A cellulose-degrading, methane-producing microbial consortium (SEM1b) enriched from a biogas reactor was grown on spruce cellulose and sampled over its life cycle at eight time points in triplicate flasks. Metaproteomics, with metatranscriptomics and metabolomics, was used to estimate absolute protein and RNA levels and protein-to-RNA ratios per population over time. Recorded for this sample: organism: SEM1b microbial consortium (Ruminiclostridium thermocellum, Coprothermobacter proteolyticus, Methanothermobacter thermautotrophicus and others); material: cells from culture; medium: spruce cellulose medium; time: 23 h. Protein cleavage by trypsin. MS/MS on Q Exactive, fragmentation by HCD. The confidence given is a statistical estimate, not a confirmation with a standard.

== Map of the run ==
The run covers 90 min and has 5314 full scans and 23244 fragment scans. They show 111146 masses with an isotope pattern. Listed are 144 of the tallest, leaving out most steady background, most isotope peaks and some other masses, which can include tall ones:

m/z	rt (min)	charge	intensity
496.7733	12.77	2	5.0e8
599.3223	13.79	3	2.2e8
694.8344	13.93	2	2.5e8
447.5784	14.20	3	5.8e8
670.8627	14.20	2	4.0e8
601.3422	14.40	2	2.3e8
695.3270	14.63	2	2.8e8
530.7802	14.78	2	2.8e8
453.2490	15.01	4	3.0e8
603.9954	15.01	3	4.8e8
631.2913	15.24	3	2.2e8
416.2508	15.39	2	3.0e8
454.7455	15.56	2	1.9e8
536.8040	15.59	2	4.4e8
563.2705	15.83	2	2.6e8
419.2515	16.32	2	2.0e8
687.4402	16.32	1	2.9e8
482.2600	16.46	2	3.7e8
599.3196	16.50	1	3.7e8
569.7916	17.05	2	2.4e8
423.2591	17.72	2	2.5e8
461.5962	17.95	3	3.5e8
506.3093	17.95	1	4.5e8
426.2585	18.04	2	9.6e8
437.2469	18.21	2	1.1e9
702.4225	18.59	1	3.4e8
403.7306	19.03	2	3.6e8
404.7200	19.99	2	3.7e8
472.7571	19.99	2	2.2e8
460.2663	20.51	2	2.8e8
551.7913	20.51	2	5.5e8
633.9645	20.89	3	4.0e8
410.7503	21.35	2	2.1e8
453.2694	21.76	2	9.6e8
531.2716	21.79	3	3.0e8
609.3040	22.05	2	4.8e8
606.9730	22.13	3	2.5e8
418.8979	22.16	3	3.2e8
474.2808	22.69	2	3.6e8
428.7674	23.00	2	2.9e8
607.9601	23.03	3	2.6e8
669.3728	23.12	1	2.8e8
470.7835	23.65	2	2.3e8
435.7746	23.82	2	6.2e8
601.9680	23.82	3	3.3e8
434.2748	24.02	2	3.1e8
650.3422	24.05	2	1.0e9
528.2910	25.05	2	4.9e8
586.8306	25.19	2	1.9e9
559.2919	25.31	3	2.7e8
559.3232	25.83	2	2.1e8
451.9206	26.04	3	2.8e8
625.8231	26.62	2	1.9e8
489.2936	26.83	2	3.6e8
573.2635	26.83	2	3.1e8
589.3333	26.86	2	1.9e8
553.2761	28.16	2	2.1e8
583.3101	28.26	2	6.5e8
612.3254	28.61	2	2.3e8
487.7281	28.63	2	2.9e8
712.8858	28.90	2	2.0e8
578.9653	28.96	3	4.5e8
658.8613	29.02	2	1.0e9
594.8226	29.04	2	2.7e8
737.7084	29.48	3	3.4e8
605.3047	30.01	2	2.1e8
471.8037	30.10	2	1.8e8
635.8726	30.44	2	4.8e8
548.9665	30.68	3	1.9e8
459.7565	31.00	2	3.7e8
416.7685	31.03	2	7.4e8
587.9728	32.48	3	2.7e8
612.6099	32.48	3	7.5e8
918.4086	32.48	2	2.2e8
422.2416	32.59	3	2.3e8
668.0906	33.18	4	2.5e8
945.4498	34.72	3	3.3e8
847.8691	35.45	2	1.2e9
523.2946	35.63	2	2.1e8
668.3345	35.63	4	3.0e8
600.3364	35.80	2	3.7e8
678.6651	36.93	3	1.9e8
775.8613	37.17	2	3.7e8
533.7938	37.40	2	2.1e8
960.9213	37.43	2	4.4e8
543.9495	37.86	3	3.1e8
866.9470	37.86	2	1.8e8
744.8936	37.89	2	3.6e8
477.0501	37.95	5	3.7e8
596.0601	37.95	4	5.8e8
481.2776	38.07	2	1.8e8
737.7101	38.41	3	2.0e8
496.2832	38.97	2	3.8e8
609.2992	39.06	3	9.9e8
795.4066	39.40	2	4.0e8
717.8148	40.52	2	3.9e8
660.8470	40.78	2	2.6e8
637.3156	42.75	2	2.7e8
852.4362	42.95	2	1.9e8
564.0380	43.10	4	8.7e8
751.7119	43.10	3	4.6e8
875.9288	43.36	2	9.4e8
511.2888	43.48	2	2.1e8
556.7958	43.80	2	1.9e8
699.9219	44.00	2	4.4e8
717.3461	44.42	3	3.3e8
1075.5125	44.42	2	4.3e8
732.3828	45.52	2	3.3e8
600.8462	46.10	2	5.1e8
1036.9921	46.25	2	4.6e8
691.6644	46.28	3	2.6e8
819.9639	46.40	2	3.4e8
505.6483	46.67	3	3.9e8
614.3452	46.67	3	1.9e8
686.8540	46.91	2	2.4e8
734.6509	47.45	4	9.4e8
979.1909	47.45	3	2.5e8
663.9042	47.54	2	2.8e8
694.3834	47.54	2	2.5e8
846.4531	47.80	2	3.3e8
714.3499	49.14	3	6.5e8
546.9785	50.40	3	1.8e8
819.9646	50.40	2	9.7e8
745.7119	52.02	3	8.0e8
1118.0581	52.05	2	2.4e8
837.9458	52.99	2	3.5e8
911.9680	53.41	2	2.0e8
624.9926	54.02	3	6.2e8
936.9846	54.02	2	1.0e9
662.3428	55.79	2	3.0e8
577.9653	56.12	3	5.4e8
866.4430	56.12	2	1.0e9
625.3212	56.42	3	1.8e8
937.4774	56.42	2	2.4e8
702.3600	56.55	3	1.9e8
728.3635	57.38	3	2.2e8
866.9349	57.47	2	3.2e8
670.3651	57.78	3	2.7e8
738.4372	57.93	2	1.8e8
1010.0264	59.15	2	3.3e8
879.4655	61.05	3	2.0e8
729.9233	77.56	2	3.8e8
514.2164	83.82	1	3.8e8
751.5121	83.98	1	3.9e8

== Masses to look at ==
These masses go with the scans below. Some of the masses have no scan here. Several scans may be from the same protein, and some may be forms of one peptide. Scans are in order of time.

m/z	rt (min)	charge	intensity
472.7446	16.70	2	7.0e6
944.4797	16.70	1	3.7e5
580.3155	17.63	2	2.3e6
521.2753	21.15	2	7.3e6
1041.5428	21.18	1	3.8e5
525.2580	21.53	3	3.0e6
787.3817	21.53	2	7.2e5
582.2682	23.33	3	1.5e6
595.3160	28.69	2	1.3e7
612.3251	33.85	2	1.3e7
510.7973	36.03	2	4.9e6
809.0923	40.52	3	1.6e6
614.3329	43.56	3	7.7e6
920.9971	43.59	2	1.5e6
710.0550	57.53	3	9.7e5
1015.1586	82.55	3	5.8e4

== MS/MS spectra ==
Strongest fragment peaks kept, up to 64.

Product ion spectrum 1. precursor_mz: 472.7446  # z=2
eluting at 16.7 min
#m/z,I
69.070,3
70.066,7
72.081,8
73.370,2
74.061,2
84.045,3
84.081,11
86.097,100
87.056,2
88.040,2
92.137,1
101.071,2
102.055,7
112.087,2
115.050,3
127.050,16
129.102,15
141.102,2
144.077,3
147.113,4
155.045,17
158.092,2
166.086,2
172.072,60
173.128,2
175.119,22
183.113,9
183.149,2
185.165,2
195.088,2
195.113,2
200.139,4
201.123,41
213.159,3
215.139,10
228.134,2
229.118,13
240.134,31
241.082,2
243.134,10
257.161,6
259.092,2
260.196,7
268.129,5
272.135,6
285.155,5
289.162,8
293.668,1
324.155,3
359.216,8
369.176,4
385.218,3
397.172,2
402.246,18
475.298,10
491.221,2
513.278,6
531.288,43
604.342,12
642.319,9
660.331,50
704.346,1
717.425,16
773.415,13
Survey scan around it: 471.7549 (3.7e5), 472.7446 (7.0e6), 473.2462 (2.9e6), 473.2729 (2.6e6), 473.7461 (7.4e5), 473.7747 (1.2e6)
Ranking:
1) GNIEELNR 99%
Source protein: Ion-translocating oxidoreductase complex subunit C (rnfC, A3DI53, Acetivibrio thermocellus)
Ions assigned:
- y1+ +R, 175.119
- y2+ +N, 289.162
- y3+ +L, 402.246
- y4+ +E, 531.288
- y5+ +E, 660.331
- y6+ +I, 773.415
- b2+ +GN, 172.072
- b3+ +I, 285.155
- y1-NH3+, 158.092
- y2-NH3+, 272.135
- y3-NH3+, 385.218
- y4-H2O+, 513.278
- y5-H2O+, 642.319
- b2-NH3+, 155.045
- b3-NH3+, 268.129
- b4-NH3+, 397.172
- a2+, 144.077
- a3+, 257.161
- NI-CO internal, 200.139
- IE-CO internal, 215.139
- NI internal, 228.134
- EE-H2O internal, 241.082
- IE internal, 243.134
- EE internal, 259.092
- immonium E-H2O, 84.045
- immonium L/I, 86.097
- immonium N, 87.056
- immonium E, 102.055
- immonium R-NH3, 112.087

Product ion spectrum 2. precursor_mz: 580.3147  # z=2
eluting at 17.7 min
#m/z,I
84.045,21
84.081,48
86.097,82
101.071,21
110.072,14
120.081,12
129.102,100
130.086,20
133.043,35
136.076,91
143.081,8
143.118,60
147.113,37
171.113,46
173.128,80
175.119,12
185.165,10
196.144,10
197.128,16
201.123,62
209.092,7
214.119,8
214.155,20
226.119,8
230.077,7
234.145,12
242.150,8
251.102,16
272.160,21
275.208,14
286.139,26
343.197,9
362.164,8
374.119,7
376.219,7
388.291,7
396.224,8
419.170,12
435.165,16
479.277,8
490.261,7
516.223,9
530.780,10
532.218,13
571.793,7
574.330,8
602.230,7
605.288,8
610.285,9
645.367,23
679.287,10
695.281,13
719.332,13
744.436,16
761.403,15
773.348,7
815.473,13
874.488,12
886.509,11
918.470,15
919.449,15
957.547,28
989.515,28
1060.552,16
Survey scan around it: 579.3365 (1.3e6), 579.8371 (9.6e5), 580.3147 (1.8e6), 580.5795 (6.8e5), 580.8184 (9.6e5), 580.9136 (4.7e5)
Ranking:
1) VADLDEEIKK 99%
Source protein: Type II secretion system protein E (Cthe_1107, A3DEG0, Acetivibrio thermocellus)
Ions assigned:
- y1+ +K, 147.113
- y2+ +K, 275.208
- y3+ +I, 388.291
- y6+ +DEE, 761.403
- y7+ +L, 874.488
- y8+ +D, 989.515
- y9+ +A, 1060.552
- y9++, 530.780
- b2+ +VA, 171.113
- b3+ +D, 286.139
- y1-H2O+, 129.102
- y1-NH3+, 130.086
- a2+, 143.118
- DEE internal, 374.119
- immonium E-H2O, 84.045
- immonium K-NH3, 84.081
- immonium L/I, 86.097
Probable second peptide in the scan: TVAAAVAEAARK, charge 2, m/z 579.34; its peaks: b2+ 201.123, b3+ 272.160, b4+ 343.197, y5+ 574.330, y6+ 645.367, y7+ 744.436, y8+ 815.473, y9+ 886.509, y10+ 957.547

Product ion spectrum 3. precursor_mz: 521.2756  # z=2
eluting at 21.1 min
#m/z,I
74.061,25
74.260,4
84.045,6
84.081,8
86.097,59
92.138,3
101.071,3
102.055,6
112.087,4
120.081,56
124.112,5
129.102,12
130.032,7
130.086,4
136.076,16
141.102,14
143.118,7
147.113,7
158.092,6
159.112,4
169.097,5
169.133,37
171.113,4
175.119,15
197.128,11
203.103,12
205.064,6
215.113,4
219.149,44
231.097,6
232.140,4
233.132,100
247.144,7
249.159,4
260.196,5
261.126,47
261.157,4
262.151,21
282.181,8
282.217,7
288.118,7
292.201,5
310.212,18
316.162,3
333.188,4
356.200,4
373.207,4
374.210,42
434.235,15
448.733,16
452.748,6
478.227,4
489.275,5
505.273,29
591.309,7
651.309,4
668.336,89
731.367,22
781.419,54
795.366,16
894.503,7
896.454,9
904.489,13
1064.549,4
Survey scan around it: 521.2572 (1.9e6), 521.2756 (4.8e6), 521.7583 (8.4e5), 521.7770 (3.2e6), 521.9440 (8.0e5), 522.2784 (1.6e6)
Ranking:
1) M[Oxidation]LIYATTGR 99%
Source protein: Ion-translocating oxidoreductase complex subunit C (rnfC, A3DI53, Acetivibrio thermocellus)
Ions assigned:
- y1+ +R, 175.119
- y2+ +G, 232.140
- y3+ +T, 333.188
- y4+ +T, 434.235
- y5+ +A, 505.273
- y6+ +Y, 668.336
- y7+ +I, 781.419
- y8+ +L, 894.503
- b2+ +M[Oxidation]L, 261.126
- b3+ +I, 374.210
- y1-NH3+, 158.092
- y2-NH3+, 215.113
- y3-NH3+, 316.162
- y6-NH3+, 651.309
- b2-CH4SO+, 197.128
- b3-CH4SO+, 310.212
- b3-H2O+, 356.200
- a2+, 233.132
- precursor-CH4SO++, 489.275
- TT internal, 203.103
- immonium T, 74.061
- immonium L/I, 86.097
- immonium R-NH3, 112.087
- immonium Y, 136.076

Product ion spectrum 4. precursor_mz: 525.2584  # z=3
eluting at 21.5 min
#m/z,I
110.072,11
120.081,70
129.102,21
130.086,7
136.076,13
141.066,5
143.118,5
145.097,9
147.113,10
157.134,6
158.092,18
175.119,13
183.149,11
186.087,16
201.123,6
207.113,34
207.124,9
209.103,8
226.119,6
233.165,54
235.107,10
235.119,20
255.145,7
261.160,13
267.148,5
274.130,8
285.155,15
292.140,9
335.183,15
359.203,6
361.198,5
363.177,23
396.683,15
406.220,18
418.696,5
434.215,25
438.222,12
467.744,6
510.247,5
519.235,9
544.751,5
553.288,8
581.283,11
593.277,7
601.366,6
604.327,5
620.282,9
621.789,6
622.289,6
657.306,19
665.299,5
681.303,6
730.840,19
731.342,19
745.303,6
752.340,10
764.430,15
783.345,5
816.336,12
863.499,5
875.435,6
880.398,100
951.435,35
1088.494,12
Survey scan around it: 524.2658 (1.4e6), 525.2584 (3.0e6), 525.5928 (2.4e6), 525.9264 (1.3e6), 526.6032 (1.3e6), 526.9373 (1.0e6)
Ranking:
1) IFAGPHAPYTC[Carbamidomethyl]SPR 99%
Source protein: 5-methylthioadenosine/S-adenosylhomocysteine deaminase (mtaD, F4LQQ2, Tepidanaerobacter acetatoxydans)
Ions assigned:
- y1+ +R, 175.119
- y3+ +SP, 359.203
- y4+ +C[Carbamidomethyl], 519.235
- y5+ +T, 620.282
- y6+ +Y, 783.345
- y7+ +P, 880.398
- y8+ +A, 951.435
- y9+ +H, 1088.494
- y9++, 544.751
- y10++ +P, 593.277
- y11++ +G, 621.789
- y12++ +A, 657.306
- y13++ +F, 730.840
- b2+ +IF, 261.160
- y1-NH3+, 158.092
- y2-NH3+, 255.145
- a2+, 233.165
- PH-CO internal, 207.124
- HA internal, 209.103
- AGP internal, 226.119
- PH internal, 235.119
- GPH internal, 292.140
- AGPH internal, 363.177
- immonium H, 110.072
- immonium F, 120.081
- immonium Y, 136.076
- y11++ M+1, 622.289
- y13++ M+1, 731.342

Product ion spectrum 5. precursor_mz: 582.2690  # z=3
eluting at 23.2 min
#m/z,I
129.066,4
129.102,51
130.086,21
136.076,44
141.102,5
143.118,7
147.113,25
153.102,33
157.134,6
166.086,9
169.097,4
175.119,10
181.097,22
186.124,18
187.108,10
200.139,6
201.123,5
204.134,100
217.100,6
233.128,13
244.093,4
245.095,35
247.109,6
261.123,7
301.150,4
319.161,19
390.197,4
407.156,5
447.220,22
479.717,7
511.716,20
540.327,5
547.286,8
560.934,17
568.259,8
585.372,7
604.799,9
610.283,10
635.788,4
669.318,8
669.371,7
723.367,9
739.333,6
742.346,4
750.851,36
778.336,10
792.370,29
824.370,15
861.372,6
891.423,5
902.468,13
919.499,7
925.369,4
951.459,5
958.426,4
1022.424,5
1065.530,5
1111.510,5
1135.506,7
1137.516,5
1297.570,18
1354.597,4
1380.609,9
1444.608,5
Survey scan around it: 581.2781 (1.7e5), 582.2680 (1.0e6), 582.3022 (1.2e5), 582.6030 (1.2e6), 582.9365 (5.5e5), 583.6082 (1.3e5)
Ranking:
1) PM[Oxidation]YEDRVDLYGADGK 75%
Ions assigned:
- y1+ +K, 147.113
- y2+ +G, 204.134
- y3+ +D, 319.161
- y4+ +A, 390.197
- y5+ +G, 447.220
- y6+ +Y, 610.283
- y7+ +L, 723.367
- y10++ +RVD, 547.286
- y11++ +D, 604.799
- y12++ +E, 669.318
- y13++ +Y, 750.851
- y14++ +M[Oxidation], 824.370
- b2+ +PM[Oxidation], 245.095
- b8+, 1022.424
- b8++, 511.716
- b9+ +L, 1135.506
- b9++, 568.259
- y1-H2O+, 129.102
- y1-NH3+, 130.086
- y2-H2O+, 186.124
- y2-NH3+, 187.108
- y3-H2O+, 301.150
- y14-CH4SO++, 792.370
- b2-CH4SO+, 181.097
- b8-CH4SO+, 958.426
- a2+, 217.100
- precursor-CH4SO+++, 560.934
- GA internal, 129.066
- GAD internal, 244.093
- YGAD internal, 407.156
- immonium Y, 136.076

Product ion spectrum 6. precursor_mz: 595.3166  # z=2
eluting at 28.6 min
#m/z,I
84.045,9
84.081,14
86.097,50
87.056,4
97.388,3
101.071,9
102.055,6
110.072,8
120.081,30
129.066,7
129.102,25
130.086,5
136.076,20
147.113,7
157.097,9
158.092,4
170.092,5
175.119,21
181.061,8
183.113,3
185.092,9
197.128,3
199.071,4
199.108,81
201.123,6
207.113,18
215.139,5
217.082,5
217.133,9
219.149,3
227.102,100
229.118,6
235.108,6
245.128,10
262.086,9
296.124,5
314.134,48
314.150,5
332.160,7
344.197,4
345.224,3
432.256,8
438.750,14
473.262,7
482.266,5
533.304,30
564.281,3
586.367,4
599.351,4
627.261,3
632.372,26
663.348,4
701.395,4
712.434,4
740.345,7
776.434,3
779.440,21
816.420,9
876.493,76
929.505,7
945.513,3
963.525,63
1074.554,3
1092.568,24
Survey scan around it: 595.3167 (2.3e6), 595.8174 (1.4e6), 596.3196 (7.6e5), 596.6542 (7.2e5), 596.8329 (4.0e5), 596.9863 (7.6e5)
Ranking:
1) IDGQLVEIM[Oxidation]R 85%
Source protein: Type II secretion system protein E (Cthe_1107, A3DEG0, Acetivibrio thermocellus)
Ions assigned:
- y1+ +R, 175.119
- y4+ +EIM[Oxidation], 564.281
- y5+ +V, 663.348
- y6+ +L, 776.434
- b2+ +ID, 229.118
- y1-NH3+, 158.092
- y5-CH4SO+, 599.351
- y6-CH4SO+, 712.434
- a2+, 201.123
- immonium E-H2O, 84.045
- immonium L/I, 86.097
- immonium Q, 101.071
- immonium E, 102.055

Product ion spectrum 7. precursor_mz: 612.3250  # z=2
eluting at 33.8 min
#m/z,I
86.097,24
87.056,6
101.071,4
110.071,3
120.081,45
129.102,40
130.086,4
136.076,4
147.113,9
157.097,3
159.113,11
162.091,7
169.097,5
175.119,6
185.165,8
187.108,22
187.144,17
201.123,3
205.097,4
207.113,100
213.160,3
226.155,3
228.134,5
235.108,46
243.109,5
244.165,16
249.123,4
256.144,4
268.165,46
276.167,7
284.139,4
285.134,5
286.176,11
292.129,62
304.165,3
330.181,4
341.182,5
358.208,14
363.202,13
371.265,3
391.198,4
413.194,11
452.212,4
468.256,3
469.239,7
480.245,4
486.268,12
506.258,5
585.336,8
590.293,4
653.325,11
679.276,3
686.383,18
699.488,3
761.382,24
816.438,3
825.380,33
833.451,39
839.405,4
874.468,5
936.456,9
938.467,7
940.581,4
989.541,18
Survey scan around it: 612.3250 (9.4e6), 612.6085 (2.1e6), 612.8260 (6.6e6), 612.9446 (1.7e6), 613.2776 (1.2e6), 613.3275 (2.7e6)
Ranking:
1) VSVLPTM[Oxidation]FGEK 99%
Source protein: Type II secretion system protein E (Cthe_1107, A3DEG0, Acetivibrio thermocellus)
Ions assigned:
- y1+ +K, 147.113
- y4+ +FGE, 480.245
- y7+ +PTM[Oxidation], 825.380
- y7++, 413.194
- y8+ +L, 938.467
- b2+ +VS, 187.108
- b3+ +V, 286.176
- y1-H2O+, 129.102
- y1-NH3+, 130.086
- y7-CH4SO+, 761.382
- y8-CH4SO+, 874.468
- b2-H2O+, 169.097
- b3-H2O+, 268.165
- a2+, 159.113
- PTM[Oxidation]FGE internal, 679.276
- immonium L/I, 86.097
- immonium F, 120.081
Probable second peptide in the scan: GTDKM[Oxidation]FGM[Oxidation]PWFTETR, charge 3, m/z 612.61; its peaks: y1+ 175.119, y2+ 276.167, y4+ 506.258, y5+ 653.325, y6+ 839.405, y7+ 936.456

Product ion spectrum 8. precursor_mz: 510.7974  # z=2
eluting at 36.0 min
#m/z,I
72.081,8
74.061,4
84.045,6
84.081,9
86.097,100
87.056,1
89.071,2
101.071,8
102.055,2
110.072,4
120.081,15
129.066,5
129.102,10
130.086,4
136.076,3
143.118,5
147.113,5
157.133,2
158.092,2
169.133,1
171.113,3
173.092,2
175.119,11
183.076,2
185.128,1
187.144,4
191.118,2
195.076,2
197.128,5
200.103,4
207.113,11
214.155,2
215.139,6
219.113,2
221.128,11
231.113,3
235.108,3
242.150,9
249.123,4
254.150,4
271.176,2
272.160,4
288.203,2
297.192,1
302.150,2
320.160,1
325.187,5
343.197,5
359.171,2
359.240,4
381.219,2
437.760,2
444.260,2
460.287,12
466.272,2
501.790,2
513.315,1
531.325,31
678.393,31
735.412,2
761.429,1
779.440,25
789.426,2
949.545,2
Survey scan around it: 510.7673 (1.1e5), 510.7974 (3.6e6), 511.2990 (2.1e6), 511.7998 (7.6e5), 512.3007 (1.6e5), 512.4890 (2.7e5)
Ranking:
1) AGLTFATALR 99%
Source protein: Type II secretion system protein E (Cthe_1107, A3DEG0, Acetivibrio thermocellus)
Ions assigned:
- y1+ +R, 175.119
- y2+ +L, 288.203
- y3+ +A, 359.240
- y4+ +T, 460.287
- y5+ +A, 531.325
- y6+ +F, 678.393
- y7+ +T, 779.440
- y9+ +GL, 949.545
- b2+ +AG, 129.066
- b3+ +L, 242.150
- b4+ +T, 343.197
- y1-NH3+, 158.092
- y2-NH3+, 271.176
- y5-H2O+, 513.315
- y7-H2O+, 761.429
- y7-H2O++, 381.219
- y8-H2O++, 437.760
- y9-H2O++, 466.272
- b4-H2O+, 325.187
- a2+, 101.071
- a3+, 214.155
- precursor-H2O++, 501.790
- GL-CO internal, 143.118
- AL-CO internal, 157.133
- GL internal, 171.113
- AT internal, 173.092
- AL internal, 185.128
- LT-CO internal, 187.144
- FA-CO internal, 191.118
- LT-H2O internal, 197.128
- LT internal, 215.139
- FA internal, 219.113
- TF-CO internal, 221.128
- TF-H2O internal, 231.113
- TF internal, 249.123
- GLT-H2O internal, 254.150
- GLT internal, 272.160
- TFA-H2O internal, 302.150
- TFA internal, 320.160
- immonium T, 74.061
- immonium L/I, 86.097
- immonium F, 120.081

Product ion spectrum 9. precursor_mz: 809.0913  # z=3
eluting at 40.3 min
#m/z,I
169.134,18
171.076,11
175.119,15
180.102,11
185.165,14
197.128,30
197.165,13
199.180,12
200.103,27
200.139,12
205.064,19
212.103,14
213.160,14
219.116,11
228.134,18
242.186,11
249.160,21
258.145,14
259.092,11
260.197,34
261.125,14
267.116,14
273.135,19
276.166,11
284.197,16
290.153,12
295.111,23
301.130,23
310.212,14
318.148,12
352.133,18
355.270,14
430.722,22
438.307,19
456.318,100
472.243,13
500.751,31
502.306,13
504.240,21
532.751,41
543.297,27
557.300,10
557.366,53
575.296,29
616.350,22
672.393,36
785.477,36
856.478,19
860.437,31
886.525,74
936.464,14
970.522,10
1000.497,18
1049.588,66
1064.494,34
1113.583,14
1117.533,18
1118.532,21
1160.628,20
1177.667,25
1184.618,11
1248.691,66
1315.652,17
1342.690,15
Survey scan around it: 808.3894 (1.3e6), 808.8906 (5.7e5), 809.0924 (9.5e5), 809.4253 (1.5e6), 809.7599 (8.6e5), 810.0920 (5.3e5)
Ranking:
1) KILM[Oxidation]GGPM[Dioxidation]MGIAQYTLDTPVLK 35%
2) KILM[Oxidation]GGPMM[Dioxidation]GIAQYTLDTPVLK 35%
3) KILMGGPM[Dioxidation]M[Oxidation]GIAQYTLDTPVLK 15%
The site of the modification is ambiguous.
Source protein: Ion-translocating oxidoreductase complex subunit C (rnfC, A3DI53, Acetivibrio thermocellus)
Ions assigned (top candidate):
- y2+ +LK, 260.197
- y4+ +PV, 456.318
- y5+ +T, 557.366
- y6+ +D, 672.393
- y7+ +L, 785.477
- y8+ +T, 886.525
- y9+ +Y, 1049.588
- y11+ +AQ, 1248.691
- b2+ +KI, 242.186
- b3+ +L, 355.270
- b4+ +M[Oxidation], 502.306
- b6+ +GG, 616.350
- b9++ +PM[Dioxidation]M, 504.240
- b10+ +G, 1064.494
- b10++, 532.751
- y4-H2O+, 438.307
- y10-NH3+, 1160.628
- b3-H2O++, 169.134
- b10-CH4SO+, 1000.497
- b11-CH4SO+, 1113.583
- b12-CH4SO+, 1184.618
- VL-CO internal, 185.165
- PV internal, 197.128
- AQ internal, 200.103
- M[Oxidation]G internal, 205.064
- GGP internal, 212.103
- VL internal, 213.160
- LM[Oxidation] internal, 261.125
- PVL internal, 310.212
- LM[Oxidation]G internal, 318.148

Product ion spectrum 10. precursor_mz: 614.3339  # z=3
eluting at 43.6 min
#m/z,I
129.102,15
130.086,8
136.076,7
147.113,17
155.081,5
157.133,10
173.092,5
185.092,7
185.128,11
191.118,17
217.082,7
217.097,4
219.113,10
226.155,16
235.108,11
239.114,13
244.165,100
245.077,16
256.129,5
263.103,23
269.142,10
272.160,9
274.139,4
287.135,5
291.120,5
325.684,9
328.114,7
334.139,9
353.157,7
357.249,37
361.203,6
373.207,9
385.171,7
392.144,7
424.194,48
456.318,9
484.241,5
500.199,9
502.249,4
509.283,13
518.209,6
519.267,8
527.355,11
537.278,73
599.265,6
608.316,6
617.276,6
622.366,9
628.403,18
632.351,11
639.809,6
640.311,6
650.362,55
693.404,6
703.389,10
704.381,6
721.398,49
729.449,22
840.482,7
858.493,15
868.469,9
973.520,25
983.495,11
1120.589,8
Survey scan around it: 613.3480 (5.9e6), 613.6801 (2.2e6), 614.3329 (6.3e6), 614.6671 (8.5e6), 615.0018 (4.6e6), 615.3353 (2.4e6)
Ranking:
1) HTNALLAFDETTAVLPK 99%
Source protein: Ion-translocating oxidoreductase complex subunit C (rnfC, A3DI53, Acetivibrio thermocellus)
Ions assigned:
- y1+ +K, 147.113
- y2+ +P, 244.165
- y3+ +L, 357.249
- y4+ +V, 456.318
- y5+ +A, 527.355
- y6+ +T, 628.403
- y7+ +T, 729.449
- y8+ +E, 858.493
- y9+ +D, 973.520
- y10+ +F, 1120.589
- b2+ +HT, 239.114
- b3+ +N, 353.157
- b4+ +A, 424.194
- b5+ +L, 537.278
- b5++, 269.142
- b6+ +L, 650.362
- b6++, 325.684
- b7+ +A, 721.398
- b7++, 361.203
- b8+ +F, 868.469
- b9+ +D, 983.495
- y1-H2O+, 129.102
- y1-NH3+, 130.086
- y2-H2O+, 226.155
- y8-H2O+, 840.482
- b5-H2O+, 519.267
- b6-H2O+, 632.351
- b7-H2O+, 703.389
- a5+, 509.283
- a6+, 622.366
- a7+, 693.404
- TA-H2O internal, 155.081
- AL-CO internal, 157.133
- TA internal, 173.092
- AL internal, 185.128
- AF-CO internal, 191.118
- DE-CO internal, 217.082
- AF internal, 219.113
- FD-CO internal, 235.108
- DE internal, 245.077
- TTA-H2O internal, 256.129
- FD internal, 263.103
- TAV internal, 272.160
- TTA internal, 274.139
- TNA internal, 287.135
- AFD internal, 334.139
- TTAV internal, 373.207
- FDE internal, 392.144

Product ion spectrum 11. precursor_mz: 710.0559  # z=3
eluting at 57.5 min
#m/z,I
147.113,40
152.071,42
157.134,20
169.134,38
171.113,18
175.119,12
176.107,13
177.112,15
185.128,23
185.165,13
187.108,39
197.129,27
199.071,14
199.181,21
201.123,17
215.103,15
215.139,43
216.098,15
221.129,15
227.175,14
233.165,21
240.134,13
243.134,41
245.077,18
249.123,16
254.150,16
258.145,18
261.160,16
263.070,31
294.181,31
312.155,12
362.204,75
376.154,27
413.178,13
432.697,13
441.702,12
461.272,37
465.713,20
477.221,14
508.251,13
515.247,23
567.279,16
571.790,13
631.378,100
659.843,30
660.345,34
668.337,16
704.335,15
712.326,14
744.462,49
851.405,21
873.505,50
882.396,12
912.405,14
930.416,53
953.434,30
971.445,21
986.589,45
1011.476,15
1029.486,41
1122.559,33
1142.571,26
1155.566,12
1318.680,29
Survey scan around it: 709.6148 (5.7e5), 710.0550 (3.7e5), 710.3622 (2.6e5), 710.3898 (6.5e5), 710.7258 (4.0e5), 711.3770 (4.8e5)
Ranking:
1) ESNKNIEDVLLELGLVSQK 99%
Source protein: Type II secretion system protein E (Cthe_1107, A3DEG0, Acetivibrio thermocellus)
Ions assigned:
- y1+ +K, 147.113
- y3+ +SQ, 362.204
- y4+ +V, 461.272
- y6+ +GL, 631.378
- y7+ +L, 744.462
- y8+ +E, 873.505
- y9+ +L, 986.589
- b8+, 930.416
- b8++, 465.713
- b9+ +V, 1029.486
- b9++, 515.247
- b10+ +L, 1142.571
- b10++, 571.790
- y2-NH3+, 258.145
- b2-H2O+, 199.071
- b6-H2O+, 668.337
- b8-H2O+, 912.405
- b9-H2O+, 1011.476

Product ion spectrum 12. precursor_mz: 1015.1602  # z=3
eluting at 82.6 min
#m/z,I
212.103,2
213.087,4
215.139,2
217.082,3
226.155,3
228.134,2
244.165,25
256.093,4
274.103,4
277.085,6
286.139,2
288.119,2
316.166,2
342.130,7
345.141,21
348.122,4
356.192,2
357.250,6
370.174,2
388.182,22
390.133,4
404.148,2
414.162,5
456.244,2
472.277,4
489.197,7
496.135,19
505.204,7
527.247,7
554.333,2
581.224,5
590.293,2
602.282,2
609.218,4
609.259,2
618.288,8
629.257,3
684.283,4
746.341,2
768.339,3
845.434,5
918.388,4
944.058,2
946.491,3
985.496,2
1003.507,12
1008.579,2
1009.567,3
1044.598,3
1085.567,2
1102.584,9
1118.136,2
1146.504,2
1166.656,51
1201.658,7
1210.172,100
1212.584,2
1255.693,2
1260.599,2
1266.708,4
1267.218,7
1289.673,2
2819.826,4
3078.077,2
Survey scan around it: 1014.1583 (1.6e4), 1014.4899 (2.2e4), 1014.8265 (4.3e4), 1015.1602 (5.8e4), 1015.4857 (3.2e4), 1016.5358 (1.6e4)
Ranking:
1) GDFGGAIGAVDDALM[Oxidation]EAFSVVGTPDEFIPK selected as M+2 90%
Source protein: 5,10-methylenetetrahydromethanopterin reductase (mer, O27784, Methanothermobacter thermautotrophicus)
Ions assigned:
- y2+ +PK, 244.165
- y3+ +I, 357.250
- y7+, 845.434
- y8+ +T, 946.491
- y9+ +G, 1003.507
- y10+ +V, 1102.584
- y11+ +V, 1201.658
- y23++, 1212.584
- b6+, 505.204
- b7+ +I, 618.288
- b9+ +GA, 746.341
- b13+, 1146.504
- y2-H2O+, 226.155
- y9-H2O+, 985.496
- y24-NH3++, 1260.599
- a7+, 590.293
- GAV internal, 228.134
- AVD internal, 286.139
- PDE internal, 342.130
- M[Oxidation]EA internal, 348.122
- PDEF internal, 489.197
- PDEFI internal, 602.282

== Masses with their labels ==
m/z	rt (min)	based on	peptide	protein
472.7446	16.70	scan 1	GNIEELNR	rnfC
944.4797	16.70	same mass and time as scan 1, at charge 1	GNIEELNR	rnfC
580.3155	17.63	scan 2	VADLDEEIKK	Type II secretion system protein E (A3DEG0)
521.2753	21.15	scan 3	M[Oxidation]LIYATTGR	rnfC
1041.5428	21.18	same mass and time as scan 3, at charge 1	M[Oxidation]LIYATTGR	rnfC
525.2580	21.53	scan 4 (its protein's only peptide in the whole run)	IFAGPHAPYTC[Carbamidomethyl]SPR	mtaD (rests on one peptide)
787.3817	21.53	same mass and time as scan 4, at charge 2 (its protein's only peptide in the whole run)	IFAGPHAPYTC[Carbamidomethyl]SPR	mtaD (rests on one peptide)
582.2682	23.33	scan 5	PM[Oxidation]YEDRVDLYGADGK (uncertain)	-
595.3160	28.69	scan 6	IDGQLVEIM[Oxidation]R	Type II secretion system protein E (A3DEG0)
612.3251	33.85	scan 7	VSVLPTM[Oxidation]FGEK	Type II secretion system protein E (A3DEG0)
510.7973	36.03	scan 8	AGLTFATALR	Type II secretion system protein E (A3DEG0)
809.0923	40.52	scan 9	KILM[Oxidation]GGPM[Dioxidation]MGIAQYTLDTPVLK (site uncertain)	rnfC
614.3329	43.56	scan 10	HTNALLAFDETTAVLPK	rnfC
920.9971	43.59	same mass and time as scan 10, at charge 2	HTNALLAFDETTAVLPK	rnfC
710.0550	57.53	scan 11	ESNKNIEDVLLELGLVSQK	Type II secretion system protein E (A3DEG0)
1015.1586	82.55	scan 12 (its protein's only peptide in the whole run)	GDFGGAIGAVDDALM[Oxidation]EAFSVVGTPDEFIPK selected as M+2	mer (rests on one peptide)

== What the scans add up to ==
- Scans 1, 3, 9 and 10: 4 peptides of Ion-translocating oxidoreductase complex subunit C (rnfC, A3DI53, Acetivibrio thermocellus). These scans cover residues 238-246, 322-360 and 390-397 of its 439 residues.
- Scans 2, 6, 7, 8 and 11: 5 peptides of Type II secretion system protein E (Cthe_1107, A3DEG0, Acetivibrio thermocellus). These scans cover residues 33-51, 367-376, 439-448, 493-503 and 593-602 of its 787 residues.